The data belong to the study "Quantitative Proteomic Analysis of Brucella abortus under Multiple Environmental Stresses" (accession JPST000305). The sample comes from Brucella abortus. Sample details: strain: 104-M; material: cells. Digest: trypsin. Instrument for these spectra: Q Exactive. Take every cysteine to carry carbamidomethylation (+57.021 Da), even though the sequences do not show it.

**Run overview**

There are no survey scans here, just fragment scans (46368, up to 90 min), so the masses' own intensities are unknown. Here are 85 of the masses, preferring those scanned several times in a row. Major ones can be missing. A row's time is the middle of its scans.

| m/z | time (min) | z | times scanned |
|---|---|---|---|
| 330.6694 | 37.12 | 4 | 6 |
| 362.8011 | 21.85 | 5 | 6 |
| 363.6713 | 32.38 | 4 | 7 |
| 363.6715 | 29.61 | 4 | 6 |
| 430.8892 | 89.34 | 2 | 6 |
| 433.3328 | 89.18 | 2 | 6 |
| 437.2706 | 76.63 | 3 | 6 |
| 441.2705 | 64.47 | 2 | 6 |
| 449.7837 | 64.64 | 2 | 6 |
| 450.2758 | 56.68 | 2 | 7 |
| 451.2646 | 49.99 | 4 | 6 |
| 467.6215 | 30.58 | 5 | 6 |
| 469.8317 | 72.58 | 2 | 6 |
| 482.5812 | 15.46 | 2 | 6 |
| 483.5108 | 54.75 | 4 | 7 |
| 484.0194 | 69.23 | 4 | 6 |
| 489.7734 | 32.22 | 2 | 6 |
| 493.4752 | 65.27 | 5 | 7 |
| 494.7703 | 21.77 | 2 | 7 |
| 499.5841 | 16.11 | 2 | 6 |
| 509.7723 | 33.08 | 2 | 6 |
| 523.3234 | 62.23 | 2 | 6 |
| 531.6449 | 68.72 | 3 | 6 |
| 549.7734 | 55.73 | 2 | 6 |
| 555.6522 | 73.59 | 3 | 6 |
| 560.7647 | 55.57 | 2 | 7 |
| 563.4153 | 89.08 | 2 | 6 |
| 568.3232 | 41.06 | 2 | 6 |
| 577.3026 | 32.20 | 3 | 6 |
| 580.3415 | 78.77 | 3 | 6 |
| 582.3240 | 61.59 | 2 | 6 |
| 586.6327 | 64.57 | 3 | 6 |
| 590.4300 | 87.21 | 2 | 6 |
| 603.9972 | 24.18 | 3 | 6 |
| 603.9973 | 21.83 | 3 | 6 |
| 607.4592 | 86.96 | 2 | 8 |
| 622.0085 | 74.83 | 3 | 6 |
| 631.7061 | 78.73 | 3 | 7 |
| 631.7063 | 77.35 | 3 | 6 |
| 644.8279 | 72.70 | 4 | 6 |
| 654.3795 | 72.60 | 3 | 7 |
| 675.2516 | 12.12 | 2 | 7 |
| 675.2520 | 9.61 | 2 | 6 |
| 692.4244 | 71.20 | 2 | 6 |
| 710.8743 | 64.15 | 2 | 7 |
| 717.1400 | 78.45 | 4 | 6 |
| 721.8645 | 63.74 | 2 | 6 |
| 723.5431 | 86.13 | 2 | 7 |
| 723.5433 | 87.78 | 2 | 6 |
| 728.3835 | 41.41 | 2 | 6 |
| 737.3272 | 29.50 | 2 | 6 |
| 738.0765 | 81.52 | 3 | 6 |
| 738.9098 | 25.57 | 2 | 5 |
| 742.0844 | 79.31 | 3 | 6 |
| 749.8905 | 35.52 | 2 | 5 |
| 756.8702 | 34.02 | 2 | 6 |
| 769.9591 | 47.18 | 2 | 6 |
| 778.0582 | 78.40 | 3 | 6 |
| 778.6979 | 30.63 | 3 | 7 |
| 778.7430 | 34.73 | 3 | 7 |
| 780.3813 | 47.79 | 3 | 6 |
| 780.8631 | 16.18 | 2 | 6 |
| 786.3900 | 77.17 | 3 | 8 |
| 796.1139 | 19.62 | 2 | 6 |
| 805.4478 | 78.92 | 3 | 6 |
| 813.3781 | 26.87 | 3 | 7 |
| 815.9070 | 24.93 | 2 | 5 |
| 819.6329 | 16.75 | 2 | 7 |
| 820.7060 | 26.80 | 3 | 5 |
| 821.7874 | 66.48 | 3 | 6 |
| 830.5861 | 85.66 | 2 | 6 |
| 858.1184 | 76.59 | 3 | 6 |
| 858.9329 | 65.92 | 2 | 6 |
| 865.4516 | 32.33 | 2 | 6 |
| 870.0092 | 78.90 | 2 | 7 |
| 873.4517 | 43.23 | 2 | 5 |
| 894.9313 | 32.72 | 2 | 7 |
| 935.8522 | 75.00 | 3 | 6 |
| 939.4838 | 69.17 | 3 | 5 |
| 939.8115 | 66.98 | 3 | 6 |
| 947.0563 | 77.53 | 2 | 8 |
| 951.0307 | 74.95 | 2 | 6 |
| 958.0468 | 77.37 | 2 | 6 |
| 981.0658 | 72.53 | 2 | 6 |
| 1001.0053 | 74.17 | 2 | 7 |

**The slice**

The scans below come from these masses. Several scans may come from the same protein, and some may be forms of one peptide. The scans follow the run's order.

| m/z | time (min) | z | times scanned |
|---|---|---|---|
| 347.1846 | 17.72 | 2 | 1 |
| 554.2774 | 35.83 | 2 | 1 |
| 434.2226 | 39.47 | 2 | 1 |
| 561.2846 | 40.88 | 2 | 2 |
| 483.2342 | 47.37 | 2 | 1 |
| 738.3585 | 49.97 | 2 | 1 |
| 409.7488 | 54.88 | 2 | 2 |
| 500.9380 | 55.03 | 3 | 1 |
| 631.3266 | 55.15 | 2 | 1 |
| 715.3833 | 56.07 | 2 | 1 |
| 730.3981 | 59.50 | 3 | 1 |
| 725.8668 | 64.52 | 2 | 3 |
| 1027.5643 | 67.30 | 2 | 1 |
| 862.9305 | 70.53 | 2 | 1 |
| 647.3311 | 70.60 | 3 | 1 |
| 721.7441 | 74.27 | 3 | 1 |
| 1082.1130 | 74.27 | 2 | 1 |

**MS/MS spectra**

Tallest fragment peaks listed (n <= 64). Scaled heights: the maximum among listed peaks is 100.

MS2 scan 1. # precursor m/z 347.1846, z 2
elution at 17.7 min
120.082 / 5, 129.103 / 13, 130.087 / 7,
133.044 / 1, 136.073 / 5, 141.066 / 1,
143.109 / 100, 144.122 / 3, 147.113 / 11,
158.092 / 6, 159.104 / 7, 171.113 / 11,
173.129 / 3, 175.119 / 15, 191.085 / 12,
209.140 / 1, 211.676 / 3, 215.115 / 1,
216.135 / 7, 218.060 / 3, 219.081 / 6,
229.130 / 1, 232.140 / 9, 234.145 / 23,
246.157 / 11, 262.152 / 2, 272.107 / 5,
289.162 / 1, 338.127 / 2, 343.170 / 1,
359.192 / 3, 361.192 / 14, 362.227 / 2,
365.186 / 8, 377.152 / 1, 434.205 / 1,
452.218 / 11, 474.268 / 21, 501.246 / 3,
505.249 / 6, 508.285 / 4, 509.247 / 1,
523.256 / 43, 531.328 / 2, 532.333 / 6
Peptide candidates:
- GIASMSK (confidence 99%)
From: D-isomer specific 2-hydroxyacid dehydrogenase family protein (BruAb2_0251, Q579J7)
Fragment annotation: {"147.11": "y1", "234.15": "y2", "365.19": "y3", "452.22": "y4", "523.26": "y5", "171.11": "b2", "129.10": "y1-18", "130.09": "y1-17", "216.14": "y2-18", "434.21": "y4-18", "505.25": "y5-18", "377.15": "internal ASMS"}

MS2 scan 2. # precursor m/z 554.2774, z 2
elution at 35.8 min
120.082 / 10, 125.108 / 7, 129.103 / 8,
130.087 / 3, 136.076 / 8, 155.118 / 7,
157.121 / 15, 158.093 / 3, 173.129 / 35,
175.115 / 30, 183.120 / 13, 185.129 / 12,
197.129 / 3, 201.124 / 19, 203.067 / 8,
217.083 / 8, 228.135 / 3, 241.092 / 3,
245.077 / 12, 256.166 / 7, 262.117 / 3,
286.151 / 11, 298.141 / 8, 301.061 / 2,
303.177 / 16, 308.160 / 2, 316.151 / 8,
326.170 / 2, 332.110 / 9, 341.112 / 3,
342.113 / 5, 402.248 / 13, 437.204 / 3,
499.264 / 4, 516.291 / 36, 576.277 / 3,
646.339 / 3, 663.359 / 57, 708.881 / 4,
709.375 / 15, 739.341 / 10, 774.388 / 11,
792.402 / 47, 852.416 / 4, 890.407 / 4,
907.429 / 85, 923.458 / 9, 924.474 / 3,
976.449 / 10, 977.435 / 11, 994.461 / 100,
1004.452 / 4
Peptide candidates:
- LSDEFNVQR (confidence 99%)
From: D-isomer specific 2-hydroxyacid dehydrogenase family protein (BruAb2_0251, Q579J7)
Fragment annotation: {"303.18": "y2", "402.25": "y3", "516.29": "y4", "663.36": "y5", "792.40": "y6", "907.43": "y7", "994.46": "y8", "201.12": "b2", "316.15": "b3", "158.09": "y1-17", "286.15": "y2-17", "499.26": "y4-17", "774.39": "y6-18", "890.41": "y7-17", "976.45": "y8-18", "977.44": "y8-17", "298.14": "b3-18", "173.13": "a2", "203.07": "internal SD", "217.08": "internal DE-28", "228.14": "internal VQ", "245.08": "internal DE", "262.12": "internal FN", "332.11": "internal SDE", "120.08": "Imm-F"}
Likely co-fragmented peptide: ALALYQGESR (2+), giving b2 185.13, b3 256.17, y5 576.28, y6 739.34, y8 923.46

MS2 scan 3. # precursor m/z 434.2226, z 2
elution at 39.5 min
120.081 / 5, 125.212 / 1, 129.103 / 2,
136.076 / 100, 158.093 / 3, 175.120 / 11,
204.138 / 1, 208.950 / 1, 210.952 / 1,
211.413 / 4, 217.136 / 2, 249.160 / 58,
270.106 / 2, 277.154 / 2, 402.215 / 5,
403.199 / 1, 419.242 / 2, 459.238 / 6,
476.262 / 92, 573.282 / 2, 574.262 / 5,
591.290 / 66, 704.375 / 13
Peptide candidates:
- YIDGPFR (confidence 99%)
From: Coenzyme Q-binding protein COQ10 START domain-containing protein (BruAb1_1129, Q57D16)
Fragment annotation: {"175.12": "y1", "419.24": "y3", "476.26": "y4", "591.29": "y5", "704.38": "y6", "277.15": "b2", "158.09": "y1-17", "402.22": "y3-17", "459.24": "y4-17", "573.28": "y5-18", "574.26": "y5-17", "249.16": "a2", "120.08": "Imm-F", "136.08": "Imm-Y"}

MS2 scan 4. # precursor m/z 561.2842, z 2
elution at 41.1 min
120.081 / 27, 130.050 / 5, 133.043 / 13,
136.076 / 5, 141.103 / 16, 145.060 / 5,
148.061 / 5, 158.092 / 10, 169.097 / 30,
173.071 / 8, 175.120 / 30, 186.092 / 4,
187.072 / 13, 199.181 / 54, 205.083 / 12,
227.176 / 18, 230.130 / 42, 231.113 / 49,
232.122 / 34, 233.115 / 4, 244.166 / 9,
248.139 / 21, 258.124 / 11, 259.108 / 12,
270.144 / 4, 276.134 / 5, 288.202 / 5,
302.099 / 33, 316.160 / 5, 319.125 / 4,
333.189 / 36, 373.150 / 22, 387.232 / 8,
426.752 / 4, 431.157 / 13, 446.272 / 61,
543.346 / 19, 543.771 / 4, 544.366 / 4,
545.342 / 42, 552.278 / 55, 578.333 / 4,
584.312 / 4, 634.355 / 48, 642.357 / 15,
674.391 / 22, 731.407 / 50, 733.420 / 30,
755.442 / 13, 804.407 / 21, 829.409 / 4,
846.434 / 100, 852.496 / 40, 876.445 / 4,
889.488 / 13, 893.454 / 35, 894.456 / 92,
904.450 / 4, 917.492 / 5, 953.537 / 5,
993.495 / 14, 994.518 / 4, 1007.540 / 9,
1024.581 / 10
Peptide candidates:
- RADQIYGLGE (confidence 45%)
From: Coenzyme Q-binding protein COQ10 START domain-containing protein (BruAb1_1129, Q57D16), if the peptide is right
Fragment annotation: {"148.06": "y1", "205.08": "y2", "584.31": "b5", "804.41": "b7", "917.49": "b8", "130.05": "y1-18", "187.07": "y2-18", "889.49": "a8", "552.28": "p-18^2", "136.08": "Imm-Y"}

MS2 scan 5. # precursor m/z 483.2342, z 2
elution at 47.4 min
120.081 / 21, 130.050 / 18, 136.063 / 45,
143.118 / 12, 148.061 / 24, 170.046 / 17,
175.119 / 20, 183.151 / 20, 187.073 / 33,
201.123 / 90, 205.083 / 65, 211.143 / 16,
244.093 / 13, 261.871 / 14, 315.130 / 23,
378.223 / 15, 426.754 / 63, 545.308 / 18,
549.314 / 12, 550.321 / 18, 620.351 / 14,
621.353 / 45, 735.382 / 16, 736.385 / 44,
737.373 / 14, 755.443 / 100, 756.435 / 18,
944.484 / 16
Peptide candidates:
- ADQIYGLGE (confidence 70%)
From: Coenzyme Q-binding protein COQ10 START domain-containing protein (BruAb1_1129, Q57D16), if the peptide is right
Fragment annotation: {"148.06": "y1", "205.08": "y2", "187.07": "b2", "315.13": "b3", "130.05": "y1-18"}

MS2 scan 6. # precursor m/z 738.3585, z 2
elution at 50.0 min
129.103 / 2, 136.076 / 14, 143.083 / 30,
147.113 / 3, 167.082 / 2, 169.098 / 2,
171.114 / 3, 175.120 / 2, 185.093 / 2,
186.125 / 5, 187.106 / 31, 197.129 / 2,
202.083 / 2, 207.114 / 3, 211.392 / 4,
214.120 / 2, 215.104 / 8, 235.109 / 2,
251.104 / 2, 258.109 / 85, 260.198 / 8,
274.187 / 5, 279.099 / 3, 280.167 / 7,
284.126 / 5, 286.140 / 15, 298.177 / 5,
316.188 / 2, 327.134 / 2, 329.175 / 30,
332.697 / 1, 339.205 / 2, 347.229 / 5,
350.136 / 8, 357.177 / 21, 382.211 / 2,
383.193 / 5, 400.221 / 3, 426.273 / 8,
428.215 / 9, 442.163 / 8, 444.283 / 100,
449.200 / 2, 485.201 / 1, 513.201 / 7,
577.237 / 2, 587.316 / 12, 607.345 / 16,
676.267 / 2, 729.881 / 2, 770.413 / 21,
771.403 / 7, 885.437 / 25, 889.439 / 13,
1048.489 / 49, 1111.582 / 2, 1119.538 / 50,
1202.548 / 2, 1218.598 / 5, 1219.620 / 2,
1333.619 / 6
Peptide candidates:
- AADVAYDYYPSLK (confidence 99%)
From: D-isomer specific 2-hydroxyacid dehydrogenase family protein (BruAb2_0251, Q579J7)
Fragment annotation: {"147.11": "y1", "260.20": "y2", "347.23": "y3", "444.28": "y4", "607.35": "y5", "770.41": "y6", "885.44": "y7", "1048.49": "y8", "1119.54": "y9", "1218.60": "y10", "1333.62": "y11", "143.08": "b2", "258.11": "b3", "357.18": "b4", "428.22": "b5", "129.10": "y1-18", "426.27": "y4-18", "400.22": "a5", "167.08": "internal PS-18", "171.11": "internal VA", "185.09": "internal PS", "207.11": "internal AY-28", "215.10": "internal DV", "235.11": "internal AY", "251.10": "internal YD-28", "279.10": "internal YD", "280.17": "internal PSL-18", "286.14": "internal ADV", "298.18": "internal PSL", "327.13": "internal YY", "350.14": "internal AYD", "442.16": "internal YDY", "513.20": "internal AYDY", "136.08": "Imm-Y"}

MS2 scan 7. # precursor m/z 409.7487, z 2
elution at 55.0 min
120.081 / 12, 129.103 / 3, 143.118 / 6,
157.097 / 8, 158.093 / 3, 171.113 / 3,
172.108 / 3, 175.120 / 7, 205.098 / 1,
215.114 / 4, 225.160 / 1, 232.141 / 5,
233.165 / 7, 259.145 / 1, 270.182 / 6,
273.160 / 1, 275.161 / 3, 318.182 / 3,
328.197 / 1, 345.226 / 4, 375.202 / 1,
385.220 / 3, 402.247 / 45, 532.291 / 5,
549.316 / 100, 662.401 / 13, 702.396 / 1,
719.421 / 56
Peptide candidates:
- VGIFGLGR (confidence 99%)
From: D-isomer specific 2-hydroxyacid dehydrogenase family protein (BruAb2_0251, Q579J7)
Fragment annotation: {"175.12": "y1", "232.14": "y2", "345.23": "y3", "402.25": "y4", "549.32": "y5", "275.16": "y5^2", "662.40": "y6", "719.42": "y7", "157.10": "b2", "270.18": "b3", "158.09": "y1-17", "215.11": "y2-17", "328.20": "y3-17", "385.22": "y4-17", "532.29": "y5-17", "702.40": "y7-17", "129.10": "a2", "143.12": "internal GI-28", "171.11": "internal GI", "205.10": "internal FG", "318.18": "internal GIF", "375.20": "internal GIFG", "120.08": "Imm-F"}

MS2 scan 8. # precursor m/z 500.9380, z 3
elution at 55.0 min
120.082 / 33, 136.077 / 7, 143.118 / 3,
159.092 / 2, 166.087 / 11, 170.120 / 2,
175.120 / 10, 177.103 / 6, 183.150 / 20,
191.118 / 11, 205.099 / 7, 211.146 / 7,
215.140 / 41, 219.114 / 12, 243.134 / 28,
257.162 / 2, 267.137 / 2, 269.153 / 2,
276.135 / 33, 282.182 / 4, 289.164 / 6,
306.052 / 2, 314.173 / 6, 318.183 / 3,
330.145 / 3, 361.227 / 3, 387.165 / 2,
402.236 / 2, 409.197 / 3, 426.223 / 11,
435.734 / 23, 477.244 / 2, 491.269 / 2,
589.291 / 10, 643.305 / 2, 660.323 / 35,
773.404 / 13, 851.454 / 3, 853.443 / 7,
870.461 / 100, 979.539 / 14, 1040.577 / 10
Peptide candidates:
- IEAFGLPIAYHNR (confidence 99%)
From: D-isomer specific 2-hydroxyacid dehydrogenase family protein (BruAb2_0251, Q579J7)
Fragment annotation: {"175.12": "y1", "289.16": "y2", "426.22": "y3", "589.29": "y4", "660.32": "y5", "773.40": "y6", "870.46": "y7", "435.73": "y7^2", "1040.58": "y9", "243.13": "b2", "314.17": "b3", "409.20": "y3-17", "205.10": "y3-17^2", "643.31": "y5-17", "853.44": "y7-17", "215.14": "a2", "183.15": "internal LP-28", "191.12": "internal AF-28", "211.15": "internal LP", "219.11": "internal AF", "276.14": "internal AFG", "282.18": "internal PIA", "318.18": "internal FGL", "120.08": "Imm-F", "136.08": "Imm-Y"}

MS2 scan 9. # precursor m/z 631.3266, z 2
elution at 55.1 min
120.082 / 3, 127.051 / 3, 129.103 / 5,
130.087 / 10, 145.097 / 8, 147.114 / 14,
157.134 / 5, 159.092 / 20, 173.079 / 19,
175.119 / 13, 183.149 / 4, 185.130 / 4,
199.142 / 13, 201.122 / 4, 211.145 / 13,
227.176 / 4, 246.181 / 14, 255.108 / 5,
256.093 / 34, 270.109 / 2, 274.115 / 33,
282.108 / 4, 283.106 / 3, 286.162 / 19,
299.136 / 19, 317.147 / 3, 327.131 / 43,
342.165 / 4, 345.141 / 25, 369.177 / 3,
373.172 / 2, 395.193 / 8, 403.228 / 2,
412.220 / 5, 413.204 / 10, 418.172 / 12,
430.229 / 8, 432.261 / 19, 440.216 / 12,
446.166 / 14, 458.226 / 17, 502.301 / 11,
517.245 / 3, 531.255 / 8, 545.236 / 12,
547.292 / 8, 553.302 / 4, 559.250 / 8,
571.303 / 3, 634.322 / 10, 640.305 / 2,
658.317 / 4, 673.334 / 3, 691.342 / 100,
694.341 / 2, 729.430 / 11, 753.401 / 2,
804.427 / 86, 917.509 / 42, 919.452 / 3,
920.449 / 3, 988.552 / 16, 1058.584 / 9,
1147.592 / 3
Peptide candidates:
- GDTALLGSDWVK (confidence 99%)
From: D-isomer specific 2-hydroxyacid dehydrogenase family protein (BruAb2_0251, Q579J7)
Fragment annotation: {"147.11": "y1", "246.18": "y2", "432.26": "y3", "547.29": "y4", "634.32": "y5", "691.34": "y6", "804.43": "y7", "917.51": "y8", "988.55": "y9", "345.14": "b4", "458.23": "b5", "129.10": "y1-18", "130.09": "y1-17", "673.33": "y6-18", "256.09": "b3-18", "327.13": "b4-18", "440.22": "b5-18", "553.30": "b6-18", "317.15": "a4", "430.23": "a5", "157.13": "internal AL-28", "185.13": "internal AL", "227.18": "internal LL", "373.17": "internal LGSD", "446.17": "internal GSDW", "159.09": "Imm-W"}

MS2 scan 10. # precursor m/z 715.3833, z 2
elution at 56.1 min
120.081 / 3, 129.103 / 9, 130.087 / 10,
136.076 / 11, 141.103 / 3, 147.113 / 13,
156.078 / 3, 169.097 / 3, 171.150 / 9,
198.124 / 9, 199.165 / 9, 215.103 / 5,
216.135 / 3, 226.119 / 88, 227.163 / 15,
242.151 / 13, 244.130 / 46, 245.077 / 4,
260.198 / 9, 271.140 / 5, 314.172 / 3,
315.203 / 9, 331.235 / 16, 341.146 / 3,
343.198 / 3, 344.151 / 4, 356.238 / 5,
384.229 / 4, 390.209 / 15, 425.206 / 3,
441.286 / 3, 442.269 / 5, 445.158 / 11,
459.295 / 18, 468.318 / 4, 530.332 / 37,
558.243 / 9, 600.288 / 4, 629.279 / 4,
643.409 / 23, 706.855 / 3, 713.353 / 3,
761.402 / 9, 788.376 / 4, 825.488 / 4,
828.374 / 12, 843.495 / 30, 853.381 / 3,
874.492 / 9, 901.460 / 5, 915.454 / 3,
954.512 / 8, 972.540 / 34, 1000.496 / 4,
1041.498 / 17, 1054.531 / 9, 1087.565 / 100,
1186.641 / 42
Peptide candidates:
- GSVVDEEALAQALK (confidence 99%)
From: D-isomer specific 2-hydroxyacid dehydrogenase family protein (BruAb2_0251, Q579J7)
Fragment annotation: {"147.11": "y1", "260.20": "y2", "331.24": "y3", "459.30": "y4", "530.33": "y5", "843.50": "y8", "972.54": "y9", "1087.57": "y10", "1186.64": "y11", "244.13": "b3", "343.20": "b4", "129.10": "y1-18", "130.09": "y1-17", "441.29": "y4-18", "442.27": "y4-17", "825.49": "y8-18", "226.12": "b3-18", "216.14": "a3", "315.20": "a4", "215.10": "internal VD", "245.08": "internal DE", "271.14": "internal AQA", "314.17": "internal VVD", "384.23": "internal ALAQ", "445.16": "internal DEEA"}

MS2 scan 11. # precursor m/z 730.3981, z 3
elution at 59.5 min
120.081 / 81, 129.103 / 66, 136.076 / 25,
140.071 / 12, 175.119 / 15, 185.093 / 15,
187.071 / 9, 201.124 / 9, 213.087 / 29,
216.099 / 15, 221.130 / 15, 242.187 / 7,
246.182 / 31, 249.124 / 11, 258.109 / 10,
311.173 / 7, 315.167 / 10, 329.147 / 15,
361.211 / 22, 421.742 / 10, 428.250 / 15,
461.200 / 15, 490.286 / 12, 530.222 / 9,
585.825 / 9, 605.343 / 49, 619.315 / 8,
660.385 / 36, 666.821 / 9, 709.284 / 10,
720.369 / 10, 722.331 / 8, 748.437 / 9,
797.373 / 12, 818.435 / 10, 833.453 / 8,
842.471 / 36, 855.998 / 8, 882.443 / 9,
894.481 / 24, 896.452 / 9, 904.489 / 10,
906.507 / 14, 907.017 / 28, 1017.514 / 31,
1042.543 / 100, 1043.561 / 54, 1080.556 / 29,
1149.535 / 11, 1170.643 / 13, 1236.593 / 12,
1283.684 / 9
Peptide candidates:
- ETFTSQVLLKPDENIIDVK (confidence 90%)
From: Coenzyme Q-binding protein COQ10 START domain-containing protein (BruAb1_1129, Q57D16)
Fragment annotation: {"246.18": "y2", "361.21": "y3", "1042.54": "y9", "1170.64": "y10", "585.83": "y10^2", "748.44": "y13^2", "856.00": "y15^2", "906.51": "y16^2", "129.10": "y1-18", "213.09": "b2-18", "461.20": "b4-18", "315.17": "internal SQV", "428.25": "internal SQVL", "120.08": "Imm-F", "907.02": "y16^2 iso1"}

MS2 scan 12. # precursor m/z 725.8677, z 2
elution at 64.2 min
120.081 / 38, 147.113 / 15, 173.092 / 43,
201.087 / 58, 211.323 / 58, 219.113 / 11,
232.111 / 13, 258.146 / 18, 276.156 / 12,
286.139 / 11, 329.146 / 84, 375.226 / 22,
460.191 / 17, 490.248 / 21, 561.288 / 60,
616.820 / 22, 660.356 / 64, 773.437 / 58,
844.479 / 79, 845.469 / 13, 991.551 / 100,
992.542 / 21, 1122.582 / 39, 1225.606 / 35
Peptide candidates:
- AEQMFALVADVEK (confidence 99%)
From: Coenzyme Q-binding protein COQ10 START domain-containing protein (BruAb1_1129, Q57D16)
Fragment annotation: {"147.11": "y1", "276.16": "y2", "375.23": "y3", "490.25": "y4", "561.29": "y5", "660.36": "y6", "773.44": "y7", "844.48": "y8", "991.55": "y9", "1122.58": "y10", "201.09": "b2", "329.15": "b3", "460.19": "b4", "258.15": "y2-18", "616.82": "y11-18^2", "173.09": "a2", "219.11": "internal FA", "286.14": "internal VAD", "120.08": "Imm-F"}

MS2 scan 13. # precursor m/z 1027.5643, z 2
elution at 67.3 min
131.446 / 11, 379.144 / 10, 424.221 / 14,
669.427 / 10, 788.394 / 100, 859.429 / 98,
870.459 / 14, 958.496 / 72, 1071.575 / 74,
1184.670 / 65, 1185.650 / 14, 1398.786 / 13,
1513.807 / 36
Peptide candidates:
- ELAGAVDTLILVAPGGAETTR (confidence 90%)
From: D-isomer specific 2-hydroxyacid dehydrogenase family protein (BruAb2_0251, Q579J7)
Fragment annotation: {"788.39": "y8", "859.43": "y9", "958.50": "y10", "1071.58": "y11", "1184.67": "y12", "1398.79": "y14", "1513.81": "y15", "870.46": "b9", "424.22": "b5-18"}

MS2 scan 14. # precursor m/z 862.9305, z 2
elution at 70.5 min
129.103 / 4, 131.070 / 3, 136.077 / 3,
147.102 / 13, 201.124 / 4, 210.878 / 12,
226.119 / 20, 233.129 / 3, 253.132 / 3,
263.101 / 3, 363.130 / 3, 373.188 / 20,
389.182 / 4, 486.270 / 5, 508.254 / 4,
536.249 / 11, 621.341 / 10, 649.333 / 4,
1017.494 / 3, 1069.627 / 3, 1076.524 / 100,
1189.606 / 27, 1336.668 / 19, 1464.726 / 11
Peptide candidates:
- YPQFLPMCEALSIR (confidence 90%)
From: Coenzyme Q-binding protein COQ10 START domain-containing protein (BruAb1_1129, Q57D16)
Fragment annotation: {"1076.52": "y9", "1189.61": "y10", "1336.67": "y11", "1464.73": "y12", "389.18": "b3", "536.25": "b4", "649.33": "b5", "233.13": "a2", "508.25": "a4", "621.34": "a5", "201.12": "internal LS", "226.12": "internal PQ", "373.19": "internal PQF", "486.27": "internal PQFL", "136.08": "Imm-Y"}

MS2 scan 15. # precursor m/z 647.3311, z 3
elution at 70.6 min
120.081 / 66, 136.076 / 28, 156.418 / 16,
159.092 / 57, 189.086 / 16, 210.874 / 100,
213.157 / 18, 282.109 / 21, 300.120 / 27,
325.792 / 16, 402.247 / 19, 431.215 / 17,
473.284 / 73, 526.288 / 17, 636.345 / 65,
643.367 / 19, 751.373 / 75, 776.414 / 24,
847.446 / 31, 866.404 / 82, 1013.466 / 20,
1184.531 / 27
Peptide candidates:
- DTTILVLGNFDDYAVQR (confidence 99%)
From: D-isomer specific 2-hydroxyacid dehydrogenase family protein (BruAb2_0251, Q579J7)
Fragment annotation: {"402.25": "y3", "473.28": "y4", "636.35": "y5", "751.37": "y6", "866.40": "y7", "1013.47": "y8", "1184.53": "y10", "431.22": "b4", "643.37": "b6", "300.12": "b3-18", "526.29": "b5-18", "189.09": "a2", "120.08": "Imm-F", "136.08": "Imm-Y"}

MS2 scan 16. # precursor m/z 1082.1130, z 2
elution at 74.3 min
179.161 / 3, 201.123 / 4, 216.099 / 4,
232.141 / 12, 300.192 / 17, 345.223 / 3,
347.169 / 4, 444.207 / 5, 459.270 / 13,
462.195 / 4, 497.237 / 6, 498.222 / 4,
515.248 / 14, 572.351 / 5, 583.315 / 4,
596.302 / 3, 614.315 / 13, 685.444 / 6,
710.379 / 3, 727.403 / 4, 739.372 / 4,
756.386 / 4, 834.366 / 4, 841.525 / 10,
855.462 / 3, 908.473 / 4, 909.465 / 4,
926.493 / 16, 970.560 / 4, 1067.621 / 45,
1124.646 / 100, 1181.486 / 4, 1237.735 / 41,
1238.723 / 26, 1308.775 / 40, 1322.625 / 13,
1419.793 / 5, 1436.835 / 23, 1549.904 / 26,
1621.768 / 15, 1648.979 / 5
Peptide candidates:
- AVNTEVLQALGPEGVLINIGR (confidence 99%)
From: D-isomer specific 2-hydroxyacid dehydrogenase family protein (BruAb2_0251, Q579J7)
Fragment annotation: {"232.14": "y2", "345.22": "y3", "459.27": "y4", "572.35": "y5", "685.44": "y6", "841.53": "y8", "970.56": "y9", "1067.62": "y10", "1124.65": "y11", "1237.74": "y12", "1308.78": "y13", "1436.84": "y14", "1549.90": "y15", "1648.98": "y16", "515.25": "b5", "614.32": "b6", "727.40": "b7", "855.46": "b8", "926.49": "b9", "1419.79": "y14-17", "497.24": "b5-18", "498.22": "b5-17", "596.30": "b6-18", "710.38": "b7-17", "908.47": "b9-18", "909.47": "b9-17", "216.10": "internal NT", "444.21": "internal VNTE"}

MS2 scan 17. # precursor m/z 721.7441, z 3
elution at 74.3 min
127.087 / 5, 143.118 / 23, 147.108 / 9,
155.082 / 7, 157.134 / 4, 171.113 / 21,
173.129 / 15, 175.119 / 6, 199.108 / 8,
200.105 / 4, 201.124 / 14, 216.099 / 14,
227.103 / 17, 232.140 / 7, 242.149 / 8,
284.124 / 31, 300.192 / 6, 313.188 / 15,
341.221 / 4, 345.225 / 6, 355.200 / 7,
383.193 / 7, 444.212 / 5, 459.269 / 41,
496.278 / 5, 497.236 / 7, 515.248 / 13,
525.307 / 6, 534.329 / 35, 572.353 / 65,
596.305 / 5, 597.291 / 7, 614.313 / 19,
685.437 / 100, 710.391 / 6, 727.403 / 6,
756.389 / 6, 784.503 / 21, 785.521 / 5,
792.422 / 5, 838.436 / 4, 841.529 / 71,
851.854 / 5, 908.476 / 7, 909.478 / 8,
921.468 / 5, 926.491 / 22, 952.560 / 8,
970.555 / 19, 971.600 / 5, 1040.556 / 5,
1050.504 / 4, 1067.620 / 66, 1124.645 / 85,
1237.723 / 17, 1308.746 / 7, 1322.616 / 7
The same neutral mass as scan 16, in a different charge state and at about the same time. The peaks in common include scan 16's y5, y6, y8, y9, y10, y11, y12 and y13.
Peptide candidates:
- AVNTEVLQALGPEGVLINIGR (confidence 99%)
From: D-isomer specific 2-hydroxyacid dehydrogenase family protein (BruAb2_0251, Q579J7)
Fragment annotation: {"175.12": "y1", "232.14": "y2", "345.23": "y3", "459.27": "y4", "572.35": "y5", "685.44": "y6", "784.50": "y7", "841.53": "y8", "970.56": "y9", "1067.62": "y10", "1124.65": "y11", "1237.72": "y12", "1308.75": "y13", "171.11": "b2", "515.25": "b5", "614.31": "b6", "727.40": "b7", "926.49": "b9", "952.56": "y9-18", "525.31": "y10-18^2", "710.39": "y14-17^2", "497.24": "b5-18", "596.31": "b6-18", "597.29": "b6-17", "838.44": "b8-17", "908.48": "b9-18", "909.48": "b9-17", "143.12": "a2", "127.09": "internal GP-28", "155.08": "internal GP", "199.11": "internal PE-28", "200.11": "internal QA", "216.10": "internal NT", "227.10": "internal PE", "242.15": "internal LQ", "284.12": "internal GPE", "313.19": "internal LQA", "341.22": "internal VLQ", "383.19": "internal PEGV", "444.21": "internal VNTE", "496.28": "internal PEGVL"}
Likely co-fragmented peptide: SIVMIGEIGGSAEEDAAQFLK (3+), giving b2 201.12, b3 300.19, y7 792.42, y8 921.47, y9 1050.50, y13 1322.62

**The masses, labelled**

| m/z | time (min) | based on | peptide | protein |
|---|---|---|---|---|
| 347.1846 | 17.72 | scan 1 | GIASMSK | D-isomer specific 2-hydroxyacid dehydrogenase family protein (Q579J7) |
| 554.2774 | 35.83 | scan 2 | LSDEFNVQR | D-isomer specific 2-hydroxyacid dehydrogenase family protein (Q579J7) |
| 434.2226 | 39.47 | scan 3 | YIDGPFR | Coenzyme Q-binding protein COQ10 START domain-containing protein (Q57D16) |
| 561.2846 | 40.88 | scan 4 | RADQIYGLGE (only a guess) | Coenzyme Q-binding protein COQ10 START domain-containing protein (Q57D16), if the peptide is right |
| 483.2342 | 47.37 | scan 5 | ADQIYGLGE (uncertain) | Coenzyme Q-binding protein COQ10 START domain-containing protein (Q57D16), if the peptide is right |
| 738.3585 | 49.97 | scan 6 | AADVAYDYYPSLK | D-isomer specific 2-hydroxyacid dehydrogenase family protein (Q579J7) |
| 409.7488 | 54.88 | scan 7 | VGIFGLGR | D-isomer specific 2-hydroxyacid dehydrogenase family protein (Q579J7) |
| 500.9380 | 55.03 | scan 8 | IEAFGLPIAYHNR | D-isomer specific 2-hydroxyacid dehydrogenase family protein (Q579J7) |
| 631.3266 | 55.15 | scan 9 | GDTALLGSDWVK | D-isomer specific 2-hydroxyacid dehydrogenase family protein (Q579J7) |
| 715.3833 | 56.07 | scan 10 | GSVVDEEALAQALK | D-isomer specific 2-hydroxyacid dehydrogenase family protein (Q579J7) |
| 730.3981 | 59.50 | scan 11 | ETFTSQVLLKPDENIIDVK | Coenzyme Q-binding protein COQ10 START domain-containing protein (Q57D16) |
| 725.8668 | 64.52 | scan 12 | AEQMFALVADVEK | Coenzyme Q-binding protein COQ10 START domain-containing protein (Q57D16) |
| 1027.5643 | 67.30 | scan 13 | ELAGAVDTLILVAPGGAETTR | D-isomer specific 2-hydroxyacid dehydrogenase family protein (Q579J7) |
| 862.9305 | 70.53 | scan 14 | YPQFLPMCEALSIR | Coenzyme Q-binding protein COQ10 START domain-containing protein (Q57D16) |
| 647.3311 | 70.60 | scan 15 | DTTILVLGNFDDYAVQR | D-isomer specific 2-hydroxyacid dehydrogenase family protein (Q579J7) |
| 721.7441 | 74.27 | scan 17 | AVNTEVLQALGPEGVLINIGR | D-isomer specific 2-hydroxyacid dehydrogenase family protein (Q579J7) |
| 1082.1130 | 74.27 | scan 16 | AVNTEVLQALGPEGVLINIGR | D-isomer specific 2-hydroxyacid dehydrogenase family protein (Q579J7) |

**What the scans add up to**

- Scans 1, 2, 6, 7, 8, 9, 10, 13, 15, 16 and 17: 10 peptides of D-isomer specific 2-hydroxyacid dehydrogenase family protein (BruAb2_0251, Q579J7). These scans cover residues 5-30, 34-45, 49-55, 148-155, 164-176 and 179-247 of its 324 residues.
- Scans 3, 11, 12 and 14: 4 peptides of Coenzyme Q-binding protein COQ10 START domain-containing protein (BruAb1_1129, Q57D16). These scans cover residues 14-40 and 64-89 of its 152 residues. Scans 4 and 5 may belong here too.